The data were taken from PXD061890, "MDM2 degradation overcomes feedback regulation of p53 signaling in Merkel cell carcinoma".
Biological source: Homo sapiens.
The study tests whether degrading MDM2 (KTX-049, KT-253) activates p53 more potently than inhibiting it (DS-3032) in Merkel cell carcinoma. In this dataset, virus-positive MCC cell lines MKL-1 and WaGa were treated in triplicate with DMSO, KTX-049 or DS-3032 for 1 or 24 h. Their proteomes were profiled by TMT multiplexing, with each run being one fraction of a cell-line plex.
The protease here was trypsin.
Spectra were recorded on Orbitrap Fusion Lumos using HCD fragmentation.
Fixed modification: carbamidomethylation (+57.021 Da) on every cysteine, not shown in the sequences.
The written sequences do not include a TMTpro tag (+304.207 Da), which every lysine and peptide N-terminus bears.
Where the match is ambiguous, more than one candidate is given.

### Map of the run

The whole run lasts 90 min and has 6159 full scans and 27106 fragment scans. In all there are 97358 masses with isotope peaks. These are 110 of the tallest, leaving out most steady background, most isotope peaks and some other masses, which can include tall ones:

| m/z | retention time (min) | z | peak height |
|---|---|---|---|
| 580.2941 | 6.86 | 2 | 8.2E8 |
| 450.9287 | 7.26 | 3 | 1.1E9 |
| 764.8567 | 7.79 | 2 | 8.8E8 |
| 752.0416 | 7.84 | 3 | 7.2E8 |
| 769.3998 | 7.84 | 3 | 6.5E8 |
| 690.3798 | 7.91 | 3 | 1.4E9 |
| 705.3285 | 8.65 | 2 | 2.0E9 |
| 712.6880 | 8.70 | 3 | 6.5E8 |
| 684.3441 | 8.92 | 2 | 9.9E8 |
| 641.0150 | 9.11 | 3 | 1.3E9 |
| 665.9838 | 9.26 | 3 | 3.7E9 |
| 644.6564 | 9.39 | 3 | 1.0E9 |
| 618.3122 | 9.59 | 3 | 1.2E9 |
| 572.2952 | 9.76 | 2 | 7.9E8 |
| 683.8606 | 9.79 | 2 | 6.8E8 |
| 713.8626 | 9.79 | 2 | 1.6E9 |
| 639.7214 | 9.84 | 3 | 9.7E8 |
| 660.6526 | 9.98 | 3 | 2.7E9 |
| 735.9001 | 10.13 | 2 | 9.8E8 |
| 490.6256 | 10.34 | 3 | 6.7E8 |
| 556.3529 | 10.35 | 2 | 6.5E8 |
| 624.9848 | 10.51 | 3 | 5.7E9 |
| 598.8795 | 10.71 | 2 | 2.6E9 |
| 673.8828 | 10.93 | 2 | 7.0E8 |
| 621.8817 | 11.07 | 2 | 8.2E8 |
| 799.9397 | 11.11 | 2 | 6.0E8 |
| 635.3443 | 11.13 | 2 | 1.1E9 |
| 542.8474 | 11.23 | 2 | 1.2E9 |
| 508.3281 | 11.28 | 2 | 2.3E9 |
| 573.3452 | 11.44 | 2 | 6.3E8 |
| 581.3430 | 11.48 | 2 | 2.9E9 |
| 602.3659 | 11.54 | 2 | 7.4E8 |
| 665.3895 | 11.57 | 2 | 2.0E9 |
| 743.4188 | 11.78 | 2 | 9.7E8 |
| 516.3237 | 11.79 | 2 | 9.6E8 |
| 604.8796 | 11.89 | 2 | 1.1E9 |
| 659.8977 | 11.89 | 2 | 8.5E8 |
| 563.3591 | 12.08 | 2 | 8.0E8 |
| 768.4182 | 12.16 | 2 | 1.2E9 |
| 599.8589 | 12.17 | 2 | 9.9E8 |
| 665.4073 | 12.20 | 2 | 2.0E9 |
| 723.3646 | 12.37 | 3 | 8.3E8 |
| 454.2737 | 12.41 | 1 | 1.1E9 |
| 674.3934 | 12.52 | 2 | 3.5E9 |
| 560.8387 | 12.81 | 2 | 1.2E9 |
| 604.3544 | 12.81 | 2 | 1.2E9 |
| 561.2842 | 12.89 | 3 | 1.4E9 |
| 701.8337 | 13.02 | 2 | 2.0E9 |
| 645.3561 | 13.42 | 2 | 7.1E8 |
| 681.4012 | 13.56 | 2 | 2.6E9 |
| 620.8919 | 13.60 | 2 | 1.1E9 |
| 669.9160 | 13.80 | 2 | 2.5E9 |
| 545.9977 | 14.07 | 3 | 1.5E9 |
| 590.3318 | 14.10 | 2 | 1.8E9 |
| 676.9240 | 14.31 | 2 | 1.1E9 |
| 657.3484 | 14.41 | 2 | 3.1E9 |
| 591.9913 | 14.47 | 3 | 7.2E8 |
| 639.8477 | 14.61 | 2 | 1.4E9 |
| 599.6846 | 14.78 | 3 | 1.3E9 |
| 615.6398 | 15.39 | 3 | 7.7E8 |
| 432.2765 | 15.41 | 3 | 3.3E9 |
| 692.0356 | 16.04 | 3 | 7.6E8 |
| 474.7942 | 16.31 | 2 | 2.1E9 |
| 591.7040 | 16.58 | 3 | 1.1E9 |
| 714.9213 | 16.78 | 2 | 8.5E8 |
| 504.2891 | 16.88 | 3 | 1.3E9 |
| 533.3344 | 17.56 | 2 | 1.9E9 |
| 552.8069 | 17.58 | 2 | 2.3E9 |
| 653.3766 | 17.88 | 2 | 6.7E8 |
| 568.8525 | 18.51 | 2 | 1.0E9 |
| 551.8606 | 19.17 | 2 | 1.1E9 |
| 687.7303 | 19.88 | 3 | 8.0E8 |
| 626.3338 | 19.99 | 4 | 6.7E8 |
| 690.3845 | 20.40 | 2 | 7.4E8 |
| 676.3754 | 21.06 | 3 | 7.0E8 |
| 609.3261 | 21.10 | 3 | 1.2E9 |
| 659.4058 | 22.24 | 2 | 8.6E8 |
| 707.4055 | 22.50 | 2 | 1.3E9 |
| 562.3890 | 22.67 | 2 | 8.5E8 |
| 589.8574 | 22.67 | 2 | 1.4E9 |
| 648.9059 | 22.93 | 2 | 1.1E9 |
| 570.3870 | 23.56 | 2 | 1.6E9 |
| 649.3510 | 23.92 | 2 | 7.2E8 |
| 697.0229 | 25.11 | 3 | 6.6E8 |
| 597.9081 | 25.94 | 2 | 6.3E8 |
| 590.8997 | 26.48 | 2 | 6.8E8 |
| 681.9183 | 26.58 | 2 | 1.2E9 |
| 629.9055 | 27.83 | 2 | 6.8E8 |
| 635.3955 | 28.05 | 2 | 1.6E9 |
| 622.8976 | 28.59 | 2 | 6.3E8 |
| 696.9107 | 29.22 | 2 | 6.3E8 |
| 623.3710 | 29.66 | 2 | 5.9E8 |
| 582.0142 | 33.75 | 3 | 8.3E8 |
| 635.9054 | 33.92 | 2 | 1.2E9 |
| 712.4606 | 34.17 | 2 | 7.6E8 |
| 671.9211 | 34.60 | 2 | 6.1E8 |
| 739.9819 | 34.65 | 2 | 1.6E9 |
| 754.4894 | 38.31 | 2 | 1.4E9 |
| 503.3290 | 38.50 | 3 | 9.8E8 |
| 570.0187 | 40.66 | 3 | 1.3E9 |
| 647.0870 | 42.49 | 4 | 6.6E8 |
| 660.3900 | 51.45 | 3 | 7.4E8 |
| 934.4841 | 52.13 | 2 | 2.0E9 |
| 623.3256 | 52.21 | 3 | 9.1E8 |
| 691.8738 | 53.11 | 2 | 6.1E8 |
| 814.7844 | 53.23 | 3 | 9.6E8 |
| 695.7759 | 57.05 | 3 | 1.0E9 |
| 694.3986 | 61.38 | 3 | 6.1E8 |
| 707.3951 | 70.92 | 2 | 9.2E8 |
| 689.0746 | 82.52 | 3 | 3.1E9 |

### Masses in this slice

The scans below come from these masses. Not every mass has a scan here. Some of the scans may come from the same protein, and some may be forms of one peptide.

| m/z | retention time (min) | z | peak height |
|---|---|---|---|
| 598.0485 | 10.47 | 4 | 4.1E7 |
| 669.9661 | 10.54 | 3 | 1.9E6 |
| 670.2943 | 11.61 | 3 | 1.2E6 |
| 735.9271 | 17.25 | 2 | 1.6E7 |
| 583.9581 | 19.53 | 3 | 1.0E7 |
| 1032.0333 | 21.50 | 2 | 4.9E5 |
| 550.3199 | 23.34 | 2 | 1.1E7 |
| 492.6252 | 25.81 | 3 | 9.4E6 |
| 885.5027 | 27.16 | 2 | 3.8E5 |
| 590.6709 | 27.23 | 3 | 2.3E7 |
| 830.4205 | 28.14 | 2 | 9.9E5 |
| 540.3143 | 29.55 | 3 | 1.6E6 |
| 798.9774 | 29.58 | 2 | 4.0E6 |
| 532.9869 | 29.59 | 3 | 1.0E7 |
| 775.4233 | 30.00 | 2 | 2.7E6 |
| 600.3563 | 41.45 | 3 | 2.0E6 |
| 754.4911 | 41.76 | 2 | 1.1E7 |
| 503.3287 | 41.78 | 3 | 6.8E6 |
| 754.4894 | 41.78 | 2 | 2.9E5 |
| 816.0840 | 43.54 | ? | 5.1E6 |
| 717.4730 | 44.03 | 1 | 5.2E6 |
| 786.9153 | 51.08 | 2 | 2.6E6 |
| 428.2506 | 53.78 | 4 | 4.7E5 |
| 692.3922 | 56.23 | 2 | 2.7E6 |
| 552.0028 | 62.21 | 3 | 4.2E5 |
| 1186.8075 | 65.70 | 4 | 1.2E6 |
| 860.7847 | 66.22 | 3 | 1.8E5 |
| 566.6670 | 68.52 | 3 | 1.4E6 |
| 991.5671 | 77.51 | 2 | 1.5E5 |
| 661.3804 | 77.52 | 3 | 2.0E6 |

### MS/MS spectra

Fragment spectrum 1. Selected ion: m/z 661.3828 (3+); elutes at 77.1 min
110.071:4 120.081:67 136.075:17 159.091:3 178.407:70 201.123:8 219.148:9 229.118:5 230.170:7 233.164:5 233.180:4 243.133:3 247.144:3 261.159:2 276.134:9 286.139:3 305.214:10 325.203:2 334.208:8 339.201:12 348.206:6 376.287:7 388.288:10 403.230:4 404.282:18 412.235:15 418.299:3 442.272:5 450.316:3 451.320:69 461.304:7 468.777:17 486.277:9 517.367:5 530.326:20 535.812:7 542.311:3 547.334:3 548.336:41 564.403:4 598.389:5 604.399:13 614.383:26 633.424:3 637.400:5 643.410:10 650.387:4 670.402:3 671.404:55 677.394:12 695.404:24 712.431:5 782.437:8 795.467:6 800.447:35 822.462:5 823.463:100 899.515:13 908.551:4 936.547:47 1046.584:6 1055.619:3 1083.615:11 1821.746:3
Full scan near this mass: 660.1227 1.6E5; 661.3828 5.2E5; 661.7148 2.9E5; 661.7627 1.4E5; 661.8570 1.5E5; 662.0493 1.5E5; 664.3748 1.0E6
Peaks accounted for: immonium F 120.081; immonium Y 136.075; int VE-CO 201.123; int FV-CO 219.148; int VE 229.118; int LF-CO 233.164; int FV 247.144; int LF 261.159; int FQ 276.134; int VEG 286.139; cleaved tag 305.214; a1 376.287; b1 404.282; y1 451.320; b2 461.304; b3-H2O 530.326; b3 548.336; y2 614.383; y3 671.404; b4-H2O 677.394; b4 695.404; y4-H2O 782.437; a5 795.467; y4 800.447; b5 823.463; y5 899.515; a6 908.551; b6 936.547; y6 1046.584; a7 1055.619; b7 1083.615
Proposed sequence: VGSFQLFVEGYK - 99%

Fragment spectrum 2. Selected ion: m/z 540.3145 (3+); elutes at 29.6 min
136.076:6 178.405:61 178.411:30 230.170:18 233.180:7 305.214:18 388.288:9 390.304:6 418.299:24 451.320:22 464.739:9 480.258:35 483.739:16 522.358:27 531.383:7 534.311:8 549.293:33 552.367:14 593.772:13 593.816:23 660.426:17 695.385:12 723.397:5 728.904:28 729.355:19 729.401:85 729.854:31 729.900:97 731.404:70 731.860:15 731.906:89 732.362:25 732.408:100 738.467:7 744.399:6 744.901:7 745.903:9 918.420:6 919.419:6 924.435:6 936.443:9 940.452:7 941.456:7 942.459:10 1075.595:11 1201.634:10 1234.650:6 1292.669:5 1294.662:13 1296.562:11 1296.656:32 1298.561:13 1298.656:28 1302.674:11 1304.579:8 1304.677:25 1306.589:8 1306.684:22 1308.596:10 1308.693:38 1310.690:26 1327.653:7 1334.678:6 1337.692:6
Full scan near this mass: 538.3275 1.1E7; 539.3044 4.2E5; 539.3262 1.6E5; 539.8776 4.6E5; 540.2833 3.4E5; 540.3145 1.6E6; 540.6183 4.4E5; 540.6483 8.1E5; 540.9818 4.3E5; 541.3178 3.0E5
Peaks accounted for: cleaved tag 305.214; a1 390.304; b1 418.299; y1 451.320; y7++ 480.258; y2 522.358; b2 531.383; parent-H2O+++ 534.311; b3 660.426; y9 1201.634
Proposed sequence: ILEGSGVDAK, carrying a sodium ion in place of a proton (+21.982 Da) at an undetermined site - 40%

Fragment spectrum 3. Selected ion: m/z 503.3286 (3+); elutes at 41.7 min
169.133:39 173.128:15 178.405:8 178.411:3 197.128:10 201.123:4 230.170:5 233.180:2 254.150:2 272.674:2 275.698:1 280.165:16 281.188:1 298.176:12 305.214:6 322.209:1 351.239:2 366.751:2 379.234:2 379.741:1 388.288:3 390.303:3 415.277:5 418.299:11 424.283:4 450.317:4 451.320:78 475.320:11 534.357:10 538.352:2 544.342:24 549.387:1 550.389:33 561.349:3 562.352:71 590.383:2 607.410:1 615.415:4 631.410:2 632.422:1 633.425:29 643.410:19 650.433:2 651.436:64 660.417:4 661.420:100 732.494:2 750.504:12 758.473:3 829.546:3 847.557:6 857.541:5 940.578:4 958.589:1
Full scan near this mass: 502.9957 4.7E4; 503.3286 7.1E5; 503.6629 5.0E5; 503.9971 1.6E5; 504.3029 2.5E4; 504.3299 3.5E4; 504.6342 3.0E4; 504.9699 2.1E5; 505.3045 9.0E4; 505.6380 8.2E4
Peaks accounted for: int VP-CO 169.133; int VT-CO 173.128; int VP 197.128; int VT 201.123; y2++ 275.698; int PVT-H2O 280.165; int PVT 298.176; cleaved tag 305.214; y4-H2O++ 366.751; a1 390.303; y5-H2O++ 415.277; b1 418.299; y5++ 424.283; y1 451.320; b2 475.320; a3 534.357; b3-H2O 544.342; y2 550.389; b3 562.352; y3-H2O 633.425; b4-H2O 643.410; y3 651.436; b4 661.420; y4-H2O 732.494; y4 750.504; b5 758.473; y5-H2O 829.546; y5 847.557; b6 857.541; b7-H2O 940.578; b7 958.589
Proposed sequence: LGSVPVTVK - 99%

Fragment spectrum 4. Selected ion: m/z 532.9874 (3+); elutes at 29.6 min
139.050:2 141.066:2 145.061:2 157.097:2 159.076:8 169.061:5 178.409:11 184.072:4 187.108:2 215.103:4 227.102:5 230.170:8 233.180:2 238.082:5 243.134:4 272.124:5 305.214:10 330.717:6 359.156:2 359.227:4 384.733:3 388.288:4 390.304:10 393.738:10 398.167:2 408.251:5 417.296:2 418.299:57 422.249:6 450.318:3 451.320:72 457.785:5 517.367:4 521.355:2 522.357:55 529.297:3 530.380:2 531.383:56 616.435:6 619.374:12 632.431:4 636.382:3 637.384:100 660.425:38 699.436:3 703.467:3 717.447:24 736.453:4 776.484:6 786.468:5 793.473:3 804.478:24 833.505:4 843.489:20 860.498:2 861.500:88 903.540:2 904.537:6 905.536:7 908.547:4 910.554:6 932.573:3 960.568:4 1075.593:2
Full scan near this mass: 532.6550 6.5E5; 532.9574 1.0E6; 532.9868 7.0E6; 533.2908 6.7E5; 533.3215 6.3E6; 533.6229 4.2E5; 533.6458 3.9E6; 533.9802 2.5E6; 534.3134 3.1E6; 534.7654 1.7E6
Peaks accounted for: int GS 145.061; int GV 157.097; int VD-CO 187.108; int VD 215.103; int LE 243.134; int GVD 272.124; cleaved tag 305.214; int SGVD 359.156; a1 390.304; b1 418.299; y1 451.320; y2 522.357; b2 531.383; y3-H2O 619.374; a3 632.431; y3 637.384; b3 660.425; b4-H2O 699.436; b4 717.447; y4 736.453; a5 776.484; b5-H2O 786.468; y5 793.473; b5 804.478; a6 833.505; b6-H2O 843.489; b6 861.500; a7 932.573; b7 960.568; b8 1075.593
Proposed sequence: ILEGSGVDAK - 99%

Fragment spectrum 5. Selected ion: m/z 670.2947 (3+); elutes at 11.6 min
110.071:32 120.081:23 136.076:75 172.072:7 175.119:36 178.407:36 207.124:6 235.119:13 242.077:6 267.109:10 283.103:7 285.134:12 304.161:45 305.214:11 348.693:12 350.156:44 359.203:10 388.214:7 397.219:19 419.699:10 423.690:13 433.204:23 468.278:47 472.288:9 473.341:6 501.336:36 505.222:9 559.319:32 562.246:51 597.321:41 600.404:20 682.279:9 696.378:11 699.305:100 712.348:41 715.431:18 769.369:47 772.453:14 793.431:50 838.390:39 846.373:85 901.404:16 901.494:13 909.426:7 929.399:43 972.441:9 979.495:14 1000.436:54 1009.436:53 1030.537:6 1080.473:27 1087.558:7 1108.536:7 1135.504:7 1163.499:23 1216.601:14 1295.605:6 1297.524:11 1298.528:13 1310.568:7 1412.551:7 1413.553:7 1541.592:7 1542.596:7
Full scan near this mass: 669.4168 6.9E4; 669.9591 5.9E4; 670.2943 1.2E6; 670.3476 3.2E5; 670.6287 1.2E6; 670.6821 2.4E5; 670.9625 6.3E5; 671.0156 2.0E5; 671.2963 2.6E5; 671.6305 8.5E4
Peaks accounted for: immonium H 110.071; immonium F 120.081; immonium Y 136.076; y1 175.119; int HE 267.109; int FH 285.134; y2 304.161; cleaved tag 305.214; y5++ 350.156; y6++ 423.690; y3 433.204; b1 468.278; y7++ 505.222; y4 562.246; b2 597.321; y5-NH3 682.279; y5 699.305; b3 712.348; b4 769.369; y6 846.373; a5 901.404; b5 929.399; a6 972.441; b6 1000.436; y7 1009.436; y8 1080.473; a7 1135.504; b7 1163.499; y10 1297.524; y10 M+1 1298.528; b8 1310.568; y11 1412.551; y11 M+1 1413.553; y12 1541.592; y12 M+1 1542.596
Proposed sequence: YEN(+0.98)GCAYFHEEER - 99%

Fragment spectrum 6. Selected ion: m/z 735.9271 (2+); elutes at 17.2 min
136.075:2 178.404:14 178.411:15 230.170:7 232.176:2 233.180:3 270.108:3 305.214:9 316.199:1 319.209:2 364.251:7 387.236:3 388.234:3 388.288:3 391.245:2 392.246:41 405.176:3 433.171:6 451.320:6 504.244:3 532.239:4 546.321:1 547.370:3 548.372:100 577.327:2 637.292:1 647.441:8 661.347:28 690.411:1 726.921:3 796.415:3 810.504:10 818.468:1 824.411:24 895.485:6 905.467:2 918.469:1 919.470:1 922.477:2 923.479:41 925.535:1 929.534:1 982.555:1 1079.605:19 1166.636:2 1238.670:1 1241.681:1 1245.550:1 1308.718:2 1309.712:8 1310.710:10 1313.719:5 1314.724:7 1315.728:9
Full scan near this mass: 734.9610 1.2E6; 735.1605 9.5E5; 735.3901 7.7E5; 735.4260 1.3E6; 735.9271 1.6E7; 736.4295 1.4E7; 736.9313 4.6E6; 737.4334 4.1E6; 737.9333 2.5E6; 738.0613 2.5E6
Peaks accounted for: immonium Y 136.075; int PGD 270.108; cleaved tag 305.214; a1 364.251; b1 392.246; int PGDY 433.171; y1 451.320; int PGDYV 532.239; b3 546.321; y2 548.372; y3 647.441; b4 661.347; parent-H2O++ 726.921; a5 796.415; y4 810.504; b5 824.411; a6 895.485; b6-H2O 905.467; b6 923.479; y5 925.535; y6 982.555; y7 1079.605
Proposed sequence: SPGDYVPK - 99%

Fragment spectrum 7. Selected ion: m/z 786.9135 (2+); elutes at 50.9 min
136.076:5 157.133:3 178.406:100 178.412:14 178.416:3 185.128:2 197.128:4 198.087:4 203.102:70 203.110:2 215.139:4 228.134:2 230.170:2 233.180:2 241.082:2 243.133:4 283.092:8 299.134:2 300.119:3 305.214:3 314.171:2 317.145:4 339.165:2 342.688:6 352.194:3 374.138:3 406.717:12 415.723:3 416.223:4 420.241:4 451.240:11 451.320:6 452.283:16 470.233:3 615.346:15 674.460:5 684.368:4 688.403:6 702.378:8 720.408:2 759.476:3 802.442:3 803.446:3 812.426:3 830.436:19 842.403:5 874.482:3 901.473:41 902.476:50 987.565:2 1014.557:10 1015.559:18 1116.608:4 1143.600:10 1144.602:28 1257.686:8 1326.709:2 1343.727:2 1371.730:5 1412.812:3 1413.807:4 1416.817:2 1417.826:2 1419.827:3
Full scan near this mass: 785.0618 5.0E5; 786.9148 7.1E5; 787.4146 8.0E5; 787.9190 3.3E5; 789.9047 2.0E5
Peaks accounted for: immonium Y 136.076; y2 203.102; y3-H2O 299.134; y3-NH3 300.119; cleaved tag 305.214; int AIE 314.171; y3 317.145; b1 452.283; b2 615.346; b3-H2O 684.368; b3 702.378; a4 802.442; a4 M+1 803.446; b4-H2O 812.426; b4 830.436; b5 901.473; b6 1014.557; b7 1143.600
Proposed sequence: FYSQAIELNPS - 99%

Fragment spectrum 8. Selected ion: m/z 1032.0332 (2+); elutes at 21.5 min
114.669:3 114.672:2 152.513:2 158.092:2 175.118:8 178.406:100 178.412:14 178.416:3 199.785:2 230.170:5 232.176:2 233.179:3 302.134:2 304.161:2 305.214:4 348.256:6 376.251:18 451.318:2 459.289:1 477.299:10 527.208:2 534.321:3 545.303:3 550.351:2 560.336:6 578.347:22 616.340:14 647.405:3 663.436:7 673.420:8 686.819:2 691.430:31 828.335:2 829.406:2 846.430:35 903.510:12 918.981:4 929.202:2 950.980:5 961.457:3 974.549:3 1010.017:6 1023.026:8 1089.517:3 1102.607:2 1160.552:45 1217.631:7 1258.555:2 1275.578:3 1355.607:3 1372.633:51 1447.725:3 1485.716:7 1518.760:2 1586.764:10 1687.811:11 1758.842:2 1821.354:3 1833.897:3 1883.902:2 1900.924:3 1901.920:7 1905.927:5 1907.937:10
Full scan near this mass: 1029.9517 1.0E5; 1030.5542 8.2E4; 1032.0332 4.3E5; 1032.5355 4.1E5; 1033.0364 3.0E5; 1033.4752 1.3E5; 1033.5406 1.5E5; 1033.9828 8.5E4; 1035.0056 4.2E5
Peaks accounted for: y1-NH3 158.092; y1 175.118; int TEA 302.134; y2 304.161; cleaved tag 305.214; a1 348.256; b1 376.251; b2-H2O 459.289; b2 477.299; int PDAQD 527.208; y4 545.303; a3 550.351; b3-H2O 560.336; b3 578.347; y5 616.340; a4 663.436; b4-H2O 673.420; y12++ 686.819; b4 691.430; y7-NH3 829.406; y7 846.430; b6 903.510; y8 961.457; b7 974.549; parent-H2O++ 1023.026; y9 1089.517; b8 1102.607; y10 1160.552; b9 1217.631; y11-NH3 1258.555; y11 1275.578; y12-NH3 1355.607; y12 1372.633; b11 1447.725; y13 1485.716; b12 1518.760; y14 1586.764; y15 1687.811
Proposed sequence: ATTLPDAQDTEALQER - 99%

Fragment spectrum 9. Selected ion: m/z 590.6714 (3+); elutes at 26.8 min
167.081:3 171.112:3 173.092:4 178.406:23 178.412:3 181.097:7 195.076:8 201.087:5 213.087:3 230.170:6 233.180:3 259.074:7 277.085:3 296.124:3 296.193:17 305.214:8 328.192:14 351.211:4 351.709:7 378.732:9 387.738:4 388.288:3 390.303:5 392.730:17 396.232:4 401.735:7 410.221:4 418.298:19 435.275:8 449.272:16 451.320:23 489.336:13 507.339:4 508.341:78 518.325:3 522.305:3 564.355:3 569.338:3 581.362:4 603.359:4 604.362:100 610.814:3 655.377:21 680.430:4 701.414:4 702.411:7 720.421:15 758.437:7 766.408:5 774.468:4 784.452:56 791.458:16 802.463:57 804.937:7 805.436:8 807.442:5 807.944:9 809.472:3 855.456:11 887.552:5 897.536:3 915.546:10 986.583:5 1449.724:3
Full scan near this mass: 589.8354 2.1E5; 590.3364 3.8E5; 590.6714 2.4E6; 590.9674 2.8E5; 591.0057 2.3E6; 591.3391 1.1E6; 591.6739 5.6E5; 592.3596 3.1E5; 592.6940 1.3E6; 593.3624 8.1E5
Peaks accounted for: int AE-CO 173.092; int AE 201.087; int DP 213.087; int EM(+15.99)-H2O 259.074; int EM(+15.99) 277.085; y3-CH4SO++ 296.193; cleaved tag 305.214; y3++ 328.192; a1 390.303; b1 418.298; y1 451.320; b2 489.336; y2 508.341; parent-CH4SO+++ 569.338; b3 604.362; y3 655.377; b4 701.414; y4-CH4SO 720.421; y4-H2O 766.408; a5 774.468; b5-H2O 784.452; y5-CH4SO 791.458; b5 802.463; y5 855.456; a6 887.552; b6-H2O 897.536; b6 915.546; b7 986.583
Proposed sequence: IADPTLAEM(+15.99)GK - 99%

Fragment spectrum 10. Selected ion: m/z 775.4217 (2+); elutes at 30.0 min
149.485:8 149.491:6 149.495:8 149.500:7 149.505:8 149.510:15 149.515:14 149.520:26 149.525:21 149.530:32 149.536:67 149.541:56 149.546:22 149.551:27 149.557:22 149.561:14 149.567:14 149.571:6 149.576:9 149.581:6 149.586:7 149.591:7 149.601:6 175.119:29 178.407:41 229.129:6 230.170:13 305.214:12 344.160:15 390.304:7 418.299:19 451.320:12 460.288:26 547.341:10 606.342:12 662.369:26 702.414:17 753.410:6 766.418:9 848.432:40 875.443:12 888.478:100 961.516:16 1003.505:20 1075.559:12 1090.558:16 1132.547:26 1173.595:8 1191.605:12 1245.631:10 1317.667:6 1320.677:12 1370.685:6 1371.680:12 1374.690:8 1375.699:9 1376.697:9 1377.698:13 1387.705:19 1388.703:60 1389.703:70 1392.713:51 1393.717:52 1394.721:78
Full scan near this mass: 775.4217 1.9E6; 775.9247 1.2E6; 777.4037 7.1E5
Peaks accounted for: y1 175.119; y2-NH3 229.129; cleaved tag 305.214; a1 390.304; b1 418.299; y4 460.288; b2 547.341; b3 662.369; y6 702.414; parent-H2O++ 766.418; b5 848.432; y8 888.478; b6 961.516; y9 1003.505; b7 1090.558; y10 1132.547; b8-H2O 1173.595; b8 1191.605
Proposed sequence: LEN(+0.98)GEIETIAR - 99%

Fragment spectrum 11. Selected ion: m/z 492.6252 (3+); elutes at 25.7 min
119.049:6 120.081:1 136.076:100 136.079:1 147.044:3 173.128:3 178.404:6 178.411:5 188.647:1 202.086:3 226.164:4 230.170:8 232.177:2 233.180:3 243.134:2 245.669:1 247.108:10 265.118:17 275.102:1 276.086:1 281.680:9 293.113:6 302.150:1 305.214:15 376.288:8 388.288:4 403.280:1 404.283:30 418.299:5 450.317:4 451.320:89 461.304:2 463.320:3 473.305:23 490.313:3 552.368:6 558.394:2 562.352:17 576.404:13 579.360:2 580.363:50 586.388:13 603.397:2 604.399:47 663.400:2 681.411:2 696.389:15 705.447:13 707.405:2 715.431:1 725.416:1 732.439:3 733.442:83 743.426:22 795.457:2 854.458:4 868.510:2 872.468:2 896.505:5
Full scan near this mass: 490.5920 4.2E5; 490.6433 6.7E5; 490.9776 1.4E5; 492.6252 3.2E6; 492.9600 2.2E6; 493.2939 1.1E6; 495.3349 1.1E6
Peaks accounted for: immonium Y 136.076; y1++ 226.164; cleaved tag 305.214; b1 418.299; y1 451.320; y2 552.368; y3-H2O 663.400; y3 681.411; b3 696.389; b4 795.457
Proposed sequence: LYDVETK - 90%

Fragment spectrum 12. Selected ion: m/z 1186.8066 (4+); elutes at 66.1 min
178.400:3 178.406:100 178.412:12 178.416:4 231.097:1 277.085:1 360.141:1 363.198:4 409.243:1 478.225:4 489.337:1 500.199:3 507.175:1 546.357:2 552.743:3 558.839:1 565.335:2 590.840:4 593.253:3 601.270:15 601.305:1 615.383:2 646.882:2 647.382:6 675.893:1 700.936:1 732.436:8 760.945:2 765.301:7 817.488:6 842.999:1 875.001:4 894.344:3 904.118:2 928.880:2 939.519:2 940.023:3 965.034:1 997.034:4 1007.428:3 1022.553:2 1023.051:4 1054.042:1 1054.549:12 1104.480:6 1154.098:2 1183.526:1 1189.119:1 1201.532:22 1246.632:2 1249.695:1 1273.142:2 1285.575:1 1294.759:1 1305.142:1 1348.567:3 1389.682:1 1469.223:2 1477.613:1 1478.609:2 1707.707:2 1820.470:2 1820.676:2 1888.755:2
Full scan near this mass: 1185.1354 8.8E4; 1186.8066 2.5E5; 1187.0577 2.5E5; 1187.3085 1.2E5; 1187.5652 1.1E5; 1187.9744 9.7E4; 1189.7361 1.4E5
Peaks accounted for: no assignments
Proposed sequence: no reliable match

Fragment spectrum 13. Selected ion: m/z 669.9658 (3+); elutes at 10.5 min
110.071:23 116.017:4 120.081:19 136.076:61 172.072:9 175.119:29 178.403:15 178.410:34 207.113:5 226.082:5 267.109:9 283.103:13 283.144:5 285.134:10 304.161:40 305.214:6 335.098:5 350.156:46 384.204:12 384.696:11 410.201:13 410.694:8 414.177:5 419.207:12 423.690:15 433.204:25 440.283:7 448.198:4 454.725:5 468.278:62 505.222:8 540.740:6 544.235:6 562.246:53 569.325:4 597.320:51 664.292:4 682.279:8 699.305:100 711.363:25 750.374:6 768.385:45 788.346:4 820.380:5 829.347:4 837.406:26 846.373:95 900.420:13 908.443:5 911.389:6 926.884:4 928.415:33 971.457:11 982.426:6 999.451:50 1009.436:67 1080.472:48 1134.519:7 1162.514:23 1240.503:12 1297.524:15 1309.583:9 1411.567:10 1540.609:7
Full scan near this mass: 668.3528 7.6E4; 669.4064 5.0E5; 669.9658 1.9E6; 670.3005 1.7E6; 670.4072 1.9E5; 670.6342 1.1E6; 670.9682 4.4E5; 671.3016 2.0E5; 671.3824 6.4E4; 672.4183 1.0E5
Against scan 5, the neutral mass is about 0.99 Da lighter. Shared peaks include that scan's y5, y5++, y6, y6++, y7, y7++, y8 and y10. Shifted by that mass: scan 5's b3 to 711.363, b4 to 768.385, b5 to 928.415, b6 to 999.451, b7 to 1162.514.
Peaks accounted for: immonium H 110.071; immonium F 120.081; immonium Y 136.076; int NG 172.072; y1 175.119; int HE 267.109; int FH 285.134; y2 304.161; cleaved tag 305.214; y5++ 350.156; int FHE 414.177; y6++ 423.690; y3 433.204; a1 440.283; int YFH 448.198; b1 468.278; y7++ 505.222; y8++ 540.740; y4-H2O 544.235; y4 562.246; a2 569.325; b2 597.320; parent-NH3+++ 664.292; y5-NH3 682.279; y5 699.305; b3 711.363; b4-H2O 750.374; b4 768.385; b10++ 788.346; y6-NH3 829.347; y6 846.373; a5 900.420; b5-NH3 911.389; b5 928.415; a6 971.457; b6-NH3 982.426; b6 999.451; y7 1009.436; y8 1080.472; a7 1134.519; b7 1162.514; y9 1240.503; y10 1297.524; b8 1309.583; y11 1411.567; y12 1540.609
Proposed sequence: YENGCAYFHEEER - 99%

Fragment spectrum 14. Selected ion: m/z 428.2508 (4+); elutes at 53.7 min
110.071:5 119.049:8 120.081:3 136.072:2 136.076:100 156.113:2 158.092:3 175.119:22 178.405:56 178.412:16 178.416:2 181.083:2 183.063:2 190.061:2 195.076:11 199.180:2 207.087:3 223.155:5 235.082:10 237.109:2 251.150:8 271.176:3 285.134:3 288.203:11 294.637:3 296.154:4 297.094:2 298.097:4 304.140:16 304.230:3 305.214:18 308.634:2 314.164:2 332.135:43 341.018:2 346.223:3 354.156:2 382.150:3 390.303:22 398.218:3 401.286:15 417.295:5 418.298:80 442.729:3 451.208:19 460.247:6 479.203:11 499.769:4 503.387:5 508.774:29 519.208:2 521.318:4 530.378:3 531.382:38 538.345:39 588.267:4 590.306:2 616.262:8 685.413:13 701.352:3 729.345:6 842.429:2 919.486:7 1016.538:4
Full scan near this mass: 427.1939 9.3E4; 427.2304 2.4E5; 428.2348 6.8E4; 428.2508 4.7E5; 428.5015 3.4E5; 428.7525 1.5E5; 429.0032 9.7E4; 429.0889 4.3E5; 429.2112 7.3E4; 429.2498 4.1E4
Peaks accounted for: immonium H 110.071; immonium F 120.081; immonium Y 136.076; y1-NH3 158.092; y1 175.119; int PD(-18.01) 195.076; int D(-18.01)H-CO 207.087; int HL-CO 223.155; int D(-18.01)H 235.082; int HL 251.150; y2-NH3 271.176; int HF 285.134; y2 288.203; cleaved tag 305.214; int PD(-18.01)H 332.135; int D(-18.01)HF 382.150; a1 390.303; int FHL 398.218; y3 401.286; b1 418.298; y7++ 460.247; int PD(-18.01)HF 479.203; y8-H2O++ 499.769; a2 503.387; y8++ 508.774; int D(-18.01)HFH 519.208; y4-NH3 521.318; b2 531.382; y4 538.345; y9++ 590.306; int PD(-18.01)HFH 616.262; y5 685.413; int PD(-18.01)HFHL 729.345; y7 919.486; y8 1016.538
Proposed sequence: LLYPD(-18.01)HFHLLR - 90%

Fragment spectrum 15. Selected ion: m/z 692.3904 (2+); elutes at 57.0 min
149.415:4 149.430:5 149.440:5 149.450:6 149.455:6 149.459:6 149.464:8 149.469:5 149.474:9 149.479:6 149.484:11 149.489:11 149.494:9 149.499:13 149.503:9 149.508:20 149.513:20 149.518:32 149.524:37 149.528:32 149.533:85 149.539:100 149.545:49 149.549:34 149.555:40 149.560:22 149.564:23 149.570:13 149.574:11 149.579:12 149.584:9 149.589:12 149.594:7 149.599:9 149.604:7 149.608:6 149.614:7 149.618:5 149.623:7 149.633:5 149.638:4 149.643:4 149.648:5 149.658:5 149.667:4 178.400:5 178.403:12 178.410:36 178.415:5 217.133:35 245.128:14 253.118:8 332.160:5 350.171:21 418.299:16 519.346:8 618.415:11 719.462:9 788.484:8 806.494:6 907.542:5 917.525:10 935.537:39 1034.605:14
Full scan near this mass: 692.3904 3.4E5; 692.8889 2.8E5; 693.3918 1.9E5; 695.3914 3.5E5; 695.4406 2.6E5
Peaks accounted for: y2 253.118; y3-H2O 332.160; y3 350.171; b1 418.299; b2 519.346; b3 618.415; b4 719.462; b5-H2O 788.484; b5 806.494; a6 907.542; b6-H2O 917.525; b6 935.537; b7 1034.605
Proposed sequence: ITVTSEVPFS - 99%

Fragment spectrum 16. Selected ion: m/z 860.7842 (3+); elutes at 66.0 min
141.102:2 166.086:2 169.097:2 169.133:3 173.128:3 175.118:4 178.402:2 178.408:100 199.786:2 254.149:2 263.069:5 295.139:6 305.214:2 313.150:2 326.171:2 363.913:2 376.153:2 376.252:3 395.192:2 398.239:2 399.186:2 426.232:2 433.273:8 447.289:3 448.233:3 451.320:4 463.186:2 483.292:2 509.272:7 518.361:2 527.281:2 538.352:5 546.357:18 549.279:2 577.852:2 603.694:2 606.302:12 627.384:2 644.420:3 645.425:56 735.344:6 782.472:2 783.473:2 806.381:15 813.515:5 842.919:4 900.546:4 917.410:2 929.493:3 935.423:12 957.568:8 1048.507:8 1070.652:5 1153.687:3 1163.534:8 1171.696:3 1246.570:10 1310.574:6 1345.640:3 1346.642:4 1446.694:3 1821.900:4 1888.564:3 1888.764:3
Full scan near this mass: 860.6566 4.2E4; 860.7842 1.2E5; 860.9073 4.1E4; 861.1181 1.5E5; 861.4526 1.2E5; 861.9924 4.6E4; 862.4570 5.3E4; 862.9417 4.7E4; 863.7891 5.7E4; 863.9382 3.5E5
Peaks accounted for: int PA-CO 141.102; int PA 169.097; y1 175.118; int M(+15.99)D 263.069; y5-NH3++ 295.139; cleaved tag 305.214; int PASG 313.150; int M(+15.99)DL 376.153; int PASGL 426.232; b1 433.273; y3 448.233; int TVM(+15.99)D 463.186; a2 518.361; int PASGLT 527.281; b2 546.357; y4 549.279; y5 606.302; b3 645.425; y6 735.344; y7 806.381; b5 813.515; b6 900.546; y8-H2O 917.410; y8 935.423; b7 957.568; y9 1048.507; b8 1070.652; b9-H2O 1153.687; y10 1163.534; b9 1171.696; y11-CH4SO 1246.570; y11 1310.574; y12-CH4SO 1345.640; y12-CH4SO M+1 1346.642; y13-CH4SO 1446.694
Proposed sequence: QLVPASGLTVM(+15.99)DLEAEGTCLR - 99%

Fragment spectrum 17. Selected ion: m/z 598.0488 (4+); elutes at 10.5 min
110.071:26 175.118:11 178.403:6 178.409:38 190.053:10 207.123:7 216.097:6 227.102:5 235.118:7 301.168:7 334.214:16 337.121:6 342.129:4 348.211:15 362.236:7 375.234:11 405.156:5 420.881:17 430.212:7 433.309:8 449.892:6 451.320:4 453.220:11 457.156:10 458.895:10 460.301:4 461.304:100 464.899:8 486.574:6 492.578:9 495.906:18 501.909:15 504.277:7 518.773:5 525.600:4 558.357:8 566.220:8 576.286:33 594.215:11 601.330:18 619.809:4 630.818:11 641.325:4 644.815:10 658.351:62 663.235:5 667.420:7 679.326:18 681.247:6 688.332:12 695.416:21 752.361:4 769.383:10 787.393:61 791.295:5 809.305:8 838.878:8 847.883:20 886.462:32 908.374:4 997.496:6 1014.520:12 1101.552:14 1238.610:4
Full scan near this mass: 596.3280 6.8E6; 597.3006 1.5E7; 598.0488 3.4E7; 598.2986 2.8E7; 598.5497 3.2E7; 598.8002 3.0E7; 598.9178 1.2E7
Peaks accounted for: immonium H 110.071; y1 175.118; int PH-CO 207.123; int SQ 216.097; int PE 227.102; int PH 235.118; y5++ 301.168; int PED 342.129; b4++ 348.211; b1 362.236; y3 375.234; b9+++ 430.212; a2 433.309; int PEDD 457.156; b2 461.304; b11+++ 501.909; y4 504.277; b7++ 518.773; b3 558.357; b8++ 576.286; int PEDDH 594.215; y5 601.330; y11++ 619.809; y6-NH3 641.325; b9++ 644.815; y6 658.351; a4 667.420; b10-H2O++ 679.326; int PEDDHS 681.247; b10++ 688.332; b4 695.416; b11++ 752.361; y7-H2O 769.383; y7 787.393; y15-H2O++ 838.878; y15++ 847.883; y8 886.462; y9-NH3 997.496; y9 1014.520; y10 1101.552; y11 1238.610
Proposed sequence: GVPHPEDDHSQVEGPESLR - 99%

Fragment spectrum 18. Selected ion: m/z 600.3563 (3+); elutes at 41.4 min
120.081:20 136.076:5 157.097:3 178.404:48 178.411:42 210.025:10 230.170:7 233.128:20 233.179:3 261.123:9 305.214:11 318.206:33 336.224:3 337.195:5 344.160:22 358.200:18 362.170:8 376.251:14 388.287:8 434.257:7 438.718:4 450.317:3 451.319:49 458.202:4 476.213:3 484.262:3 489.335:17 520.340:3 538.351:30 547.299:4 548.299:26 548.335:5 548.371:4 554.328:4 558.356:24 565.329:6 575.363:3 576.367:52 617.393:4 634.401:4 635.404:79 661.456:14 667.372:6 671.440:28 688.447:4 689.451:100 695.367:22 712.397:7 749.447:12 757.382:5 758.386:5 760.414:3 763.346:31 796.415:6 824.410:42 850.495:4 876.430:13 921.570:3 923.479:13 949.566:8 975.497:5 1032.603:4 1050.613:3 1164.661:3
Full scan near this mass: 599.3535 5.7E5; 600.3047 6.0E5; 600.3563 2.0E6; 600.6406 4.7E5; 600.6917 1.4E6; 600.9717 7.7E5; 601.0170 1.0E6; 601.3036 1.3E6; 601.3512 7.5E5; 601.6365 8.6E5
Peaks accounted for: immonium Y 136.076; int PY-CO 233.128; int PY 261.123; cleaved tag 305.214; y3++ 318.206; int PYT-H2O 344.160; int PYT 362.170; b1 376.251; y1 451.319; int PYTN 476.213; b2 489.335; y2-H2O 520.340; y2 538.351; y7-NH3++ 547.299; a3 548.371; b3-H2O 558.356; b3 576.367; y3-H2O 617.393; y3 635.404; a4 661.456; b4-H2O 671.440; b4 689.451; y4 749.447; y5 850.495; a6 921.570; b6 949.566; b7-H2O 1032.603; b7 1050.613; b8 1164.661
Proposed sequence: AISLPYTNPSK - 99%

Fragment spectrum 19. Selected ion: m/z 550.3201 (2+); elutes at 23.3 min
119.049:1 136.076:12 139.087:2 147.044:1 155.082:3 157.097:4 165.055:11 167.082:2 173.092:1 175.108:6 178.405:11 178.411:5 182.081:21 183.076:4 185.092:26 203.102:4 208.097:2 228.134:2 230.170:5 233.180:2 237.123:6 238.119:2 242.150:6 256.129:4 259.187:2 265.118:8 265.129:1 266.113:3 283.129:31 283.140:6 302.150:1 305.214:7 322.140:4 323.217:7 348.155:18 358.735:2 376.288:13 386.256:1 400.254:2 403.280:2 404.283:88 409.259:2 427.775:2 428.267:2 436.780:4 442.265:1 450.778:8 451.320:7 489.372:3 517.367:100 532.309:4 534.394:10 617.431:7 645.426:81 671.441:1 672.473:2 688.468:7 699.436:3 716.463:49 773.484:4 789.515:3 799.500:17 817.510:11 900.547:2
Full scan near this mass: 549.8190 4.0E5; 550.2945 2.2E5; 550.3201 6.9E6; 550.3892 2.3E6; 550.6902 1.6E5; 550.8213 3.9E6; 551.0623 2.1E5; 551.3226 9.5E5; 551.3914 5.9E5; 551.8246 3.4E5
Peaks accounted for: immonium Y 136.076; int AT-H2O 155.082; int AT 173.092; int TT-CO 175.108; y1 182.081; int TT-H2O 185.092; int TT 203.102; int IQ 242.150; y2-H2O 265.118; y2 283.129; cleaved tag 305.214; a1 376.288; b1 404.283; a2 489.372; b2 517.367; a3 617.431; b3 645.426; a4 688.468; b4-NH3 699.436; b4 716.463; a5 789.515; b5-H2O 799.500; b5 817.510; b6-H2O 900.547
Proposed sequence: VIQATTY - 99%

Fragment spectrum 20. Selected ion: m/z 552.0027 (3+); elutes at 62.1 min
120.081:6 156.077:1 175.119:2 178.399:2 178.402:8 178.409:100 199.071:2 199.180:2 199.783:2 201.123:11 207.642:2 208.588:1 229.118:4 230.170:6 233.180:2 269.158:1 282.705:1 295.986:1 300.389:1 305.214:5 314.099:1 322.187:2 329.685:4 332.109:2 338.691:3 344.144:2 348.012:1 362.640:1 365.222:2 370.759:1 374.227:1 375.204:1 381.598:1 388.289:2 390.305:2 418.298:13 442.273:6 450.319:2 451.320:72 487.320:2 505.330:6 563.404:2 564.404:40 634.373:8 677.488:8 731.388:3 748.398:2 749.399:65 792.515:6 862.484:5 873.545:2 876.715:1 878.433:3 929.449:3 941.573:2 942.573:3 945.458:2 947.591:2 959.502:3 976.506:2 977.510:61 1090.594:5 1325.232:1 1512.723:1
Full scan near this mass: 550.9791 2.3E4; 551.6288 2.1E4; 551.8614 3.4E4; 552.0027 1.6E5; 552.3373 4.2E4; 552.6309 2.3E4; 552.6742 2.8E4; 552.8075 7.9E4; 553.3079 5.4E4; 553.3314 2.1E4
Peaks accounted for: int DI-CO 201.123; int DI 229.118; y2++ 282.705; cleaved tag 305.214; int SED-H2O 314.099; int SED 332.109; int DID 344.144; a1 390.305; b1 418.298; y1 451.320; b2-H2O 487.320; b2 505.330; y2 564.404; b3 634.373; y3 677.488; b4-H2O 731.388; b4 749.399; y4 792.515; b5 862.484; b6-H2O 959.502; b6 977.510; b7 1090.594
Proposed sequence: LSEDIDLLK - 99%

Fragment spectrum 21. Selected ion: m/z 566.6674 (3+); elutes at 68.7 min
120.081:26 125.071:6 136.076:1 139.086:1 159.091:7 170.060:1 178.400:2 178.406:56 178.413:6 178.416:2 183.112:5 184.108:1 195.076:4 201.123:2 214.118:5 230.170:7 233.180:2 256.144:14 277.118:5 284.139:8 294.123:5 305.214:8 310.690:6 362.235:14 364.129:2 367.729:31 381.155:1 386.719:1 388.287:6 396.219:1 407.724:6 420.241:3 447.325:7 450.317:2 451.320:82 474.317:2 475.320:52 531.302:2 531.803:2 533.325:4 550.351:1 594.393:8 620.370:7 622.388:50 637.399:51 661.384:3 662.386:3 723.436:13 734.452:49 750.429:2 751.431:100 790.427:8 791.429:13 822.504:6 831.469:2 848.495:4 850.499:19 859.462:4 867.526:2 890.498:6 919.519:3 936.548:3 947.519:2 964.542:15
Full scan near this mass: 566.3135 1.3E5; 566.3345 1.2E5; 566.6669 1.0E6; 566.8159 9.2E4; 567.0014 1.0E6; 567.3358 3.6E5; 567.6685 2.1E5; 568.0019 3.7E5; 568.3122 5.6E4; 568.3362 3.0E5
Peaks accounted for: immonium F 120.081; immonium W 159.091; int VN 214.118; int PW-CO 256.144; int FE 277.118; int PW 284.139; cleaved tag 305.214; y2-NH3++ 310.690; b1 362.235; y3++ 367.729; a2 447.325; y1 451.320; b2 475.320; a3 594.393; y2-NH3 620.370; b3 622.388; y2 637.399; a4 723.436; y3 734.452; b4 751.431; a5 822.504; y4-NH3 831.469; y4 848.495; b5 850.499; a6 936.548; b6-NH3 947.519; b6 964.542
Proposed sequence: GLFEVNPWK - 99%

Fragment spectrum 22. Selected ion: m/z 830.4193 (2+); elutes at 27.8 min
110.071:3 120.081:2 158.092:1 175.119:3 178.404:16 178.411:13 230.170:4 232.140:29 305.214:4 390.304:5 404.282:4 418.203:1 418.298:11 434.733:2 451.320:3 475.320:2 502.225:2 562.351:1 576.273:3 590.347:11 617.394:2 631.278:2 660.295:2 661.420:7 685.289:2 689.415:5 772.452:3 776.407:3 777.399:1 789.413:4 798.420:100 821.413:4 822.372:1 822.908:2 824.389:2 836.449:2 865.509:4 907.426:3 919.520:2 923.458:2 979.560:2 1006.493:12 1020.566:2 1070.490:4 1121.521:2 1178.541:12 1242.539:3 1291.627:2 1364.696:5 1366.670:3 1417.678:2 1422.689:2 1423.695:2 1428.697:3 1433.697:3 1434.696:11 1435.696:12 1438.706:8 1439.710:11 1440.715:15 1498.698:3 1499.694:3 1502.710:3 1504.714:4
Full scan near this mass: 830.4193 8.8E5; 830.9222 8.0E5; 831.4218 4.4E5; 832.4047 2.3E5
Peaks accounted for: immonium F 120.081; y1-NH3 158.092; y1 175.119; y2 232.140; cleaved tag 305.214; a1 390.304; y4 418.203; b1 418.298; b2 475.320; y5-NH3 502.225; a3 562.351; y6 576.273; b3 590.347; y7-NH3 660.295; a4 661.420; b4 689.415; b5-CH4SO 772.452; parent-CH4SO++ 798.420; parent-H2O++ 821.413; y8 824.389; b5 836.449; y9-CH4SO 907.426; b6-CH4SO 919.520; y10-CH4SO 1006.493; b7-CH4SO 1020.566; y10 1070.490; y11-CH4SO 1121.521; y12-CH4SO 1178.541; y12 1242.539; b11-CH4SO 1364.696; b11 1428.697
Proposed sequence: IGDVM(+15.99)FTGTADGR - 99%

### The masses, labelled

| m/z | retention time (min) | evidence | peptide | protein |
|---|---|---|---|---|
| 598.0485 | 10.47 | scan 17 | GVPHPEDDHSQVEGPESLR | PDXDC1 |
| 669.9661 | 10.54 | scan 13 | YENGCAYFHEEER | PDXDC1 (or a close relative) |
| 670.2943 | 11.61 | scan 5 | YEN(+0.98)GCAYFHEEER | PDXDC1 (or a close relative) |
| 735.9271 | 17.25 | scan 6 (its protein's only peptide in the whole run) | SPGDYVPK | PRXL2B (rests on one peptide) |
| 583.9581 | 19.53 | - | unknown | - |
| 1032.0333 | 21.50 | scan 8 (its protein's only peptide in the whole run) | ATTLPDAQDTEALQER | C2CD3 (rests on one peptide) |
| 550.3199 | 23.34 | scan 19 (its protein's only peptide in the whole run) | VIQATTY | FNTB (rests on one peptide) |
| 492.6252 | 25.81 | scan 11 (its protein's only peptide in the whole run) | LYDVETK | SCYL2 (rests on one peptide) |
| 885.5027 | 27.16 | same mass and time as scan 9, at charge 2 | IADPTLAEM(+15.99)GK | PDXDC1 (or a close relative) |
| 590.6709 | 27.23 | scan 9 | IADPTLAEM(+15.99)GK | PDXDC1 (or a close relative) |
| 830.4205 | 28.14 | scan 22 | IGDVM(+15.99)FTGTADGR | APMAP |
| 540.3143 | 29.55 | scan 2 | ILEGSGVDAK, carrying a sodium ion in place of a proton (+21.982 Da) at an undetermined site (only a guess) | TCAF1, if the peptide is right |
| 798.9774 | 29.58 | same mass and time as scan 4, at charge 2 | ILEGSGVDAK | TCAF1 |
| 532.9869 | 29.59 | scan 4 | ILEGSGVDAK | TCAF1 |
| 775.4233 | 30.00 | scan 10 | LEN(+0.98)GEIETIAR | APMAP |
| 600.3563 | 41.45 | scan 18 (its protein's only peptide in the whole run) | AISLPYTNPSK | TSC2 (rests on one peptide) |
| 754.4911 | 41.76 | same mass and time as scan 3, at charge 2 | LGSVPVTVK | TCAF1 |
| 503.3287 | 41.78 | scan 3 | LGSVPVTVK | TCAF1 |
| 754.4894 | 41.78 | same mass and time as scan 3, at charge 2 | LGSVPVTVK | TCAF1 |
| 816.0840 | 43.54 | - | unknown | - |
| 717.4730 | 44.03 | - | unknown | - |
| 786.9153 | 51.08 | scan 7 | FYSQAIELNPS | PPP5C |
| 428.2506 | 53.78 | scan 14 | LLYPD(-18.01)HFHLLR | PPP5C |
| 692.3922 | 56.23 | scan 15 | ITVTSEVPFS | RPL22 |
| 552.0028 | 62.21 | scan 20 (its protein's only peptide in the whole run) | LSEDIDLLK | ZW10 (rests on one peptide) |
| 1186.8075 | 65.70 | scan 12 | unknown | - |
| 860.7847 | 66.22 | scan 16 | QLVPASGLTVM(+15.99)DLEAEGTCLR | PDXDC1 (or a close relative) |
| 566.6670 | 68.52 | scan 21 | GLFEVNPWK | APMAP |
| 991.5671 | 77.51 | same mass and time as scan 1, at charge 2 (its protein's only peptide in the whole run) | VGSFQLFVEGYK | PI4K2A (rests on one peptide) |
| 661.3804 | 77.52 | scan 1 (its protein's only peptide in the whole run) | VGSFQLFVEGYK | PI4K2A (rests on one peptide) |

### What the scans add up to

- Scans 3 and 4: 2 peptides of TRPM8 channel-associated factor 1 (TCAF1, Q9Y4C2). These scans cover residues 104-113 and 624-632 of its 921 residues. Scan 2 may belong here too.
- Scans 5, 9, 13, 16 and 17: 4 peptides of Pyridoxal-dependent decarboxylase domain-containing protein 1 (PDXDC1, Q6P996). These scans cover residues 8-18, 131-143, 438-458 and 770-788 of its 788 residues. 3 of the peptides could also come from a close relative.
- Scans 7 and 14: 2 peptides of Serine/threonine-protein phosphatase 5 (PPP5C, P53041). These scans cover residues 50-60 and 291-301 of its 499 residues.
- Scans 10, 21 and 22: 3 peptides of Adipocyte plasma membrane-associated protein (APMAP, Q9HDC9). These scans cover residues 108-120, 124-134 and 171-179 of its 416 residues.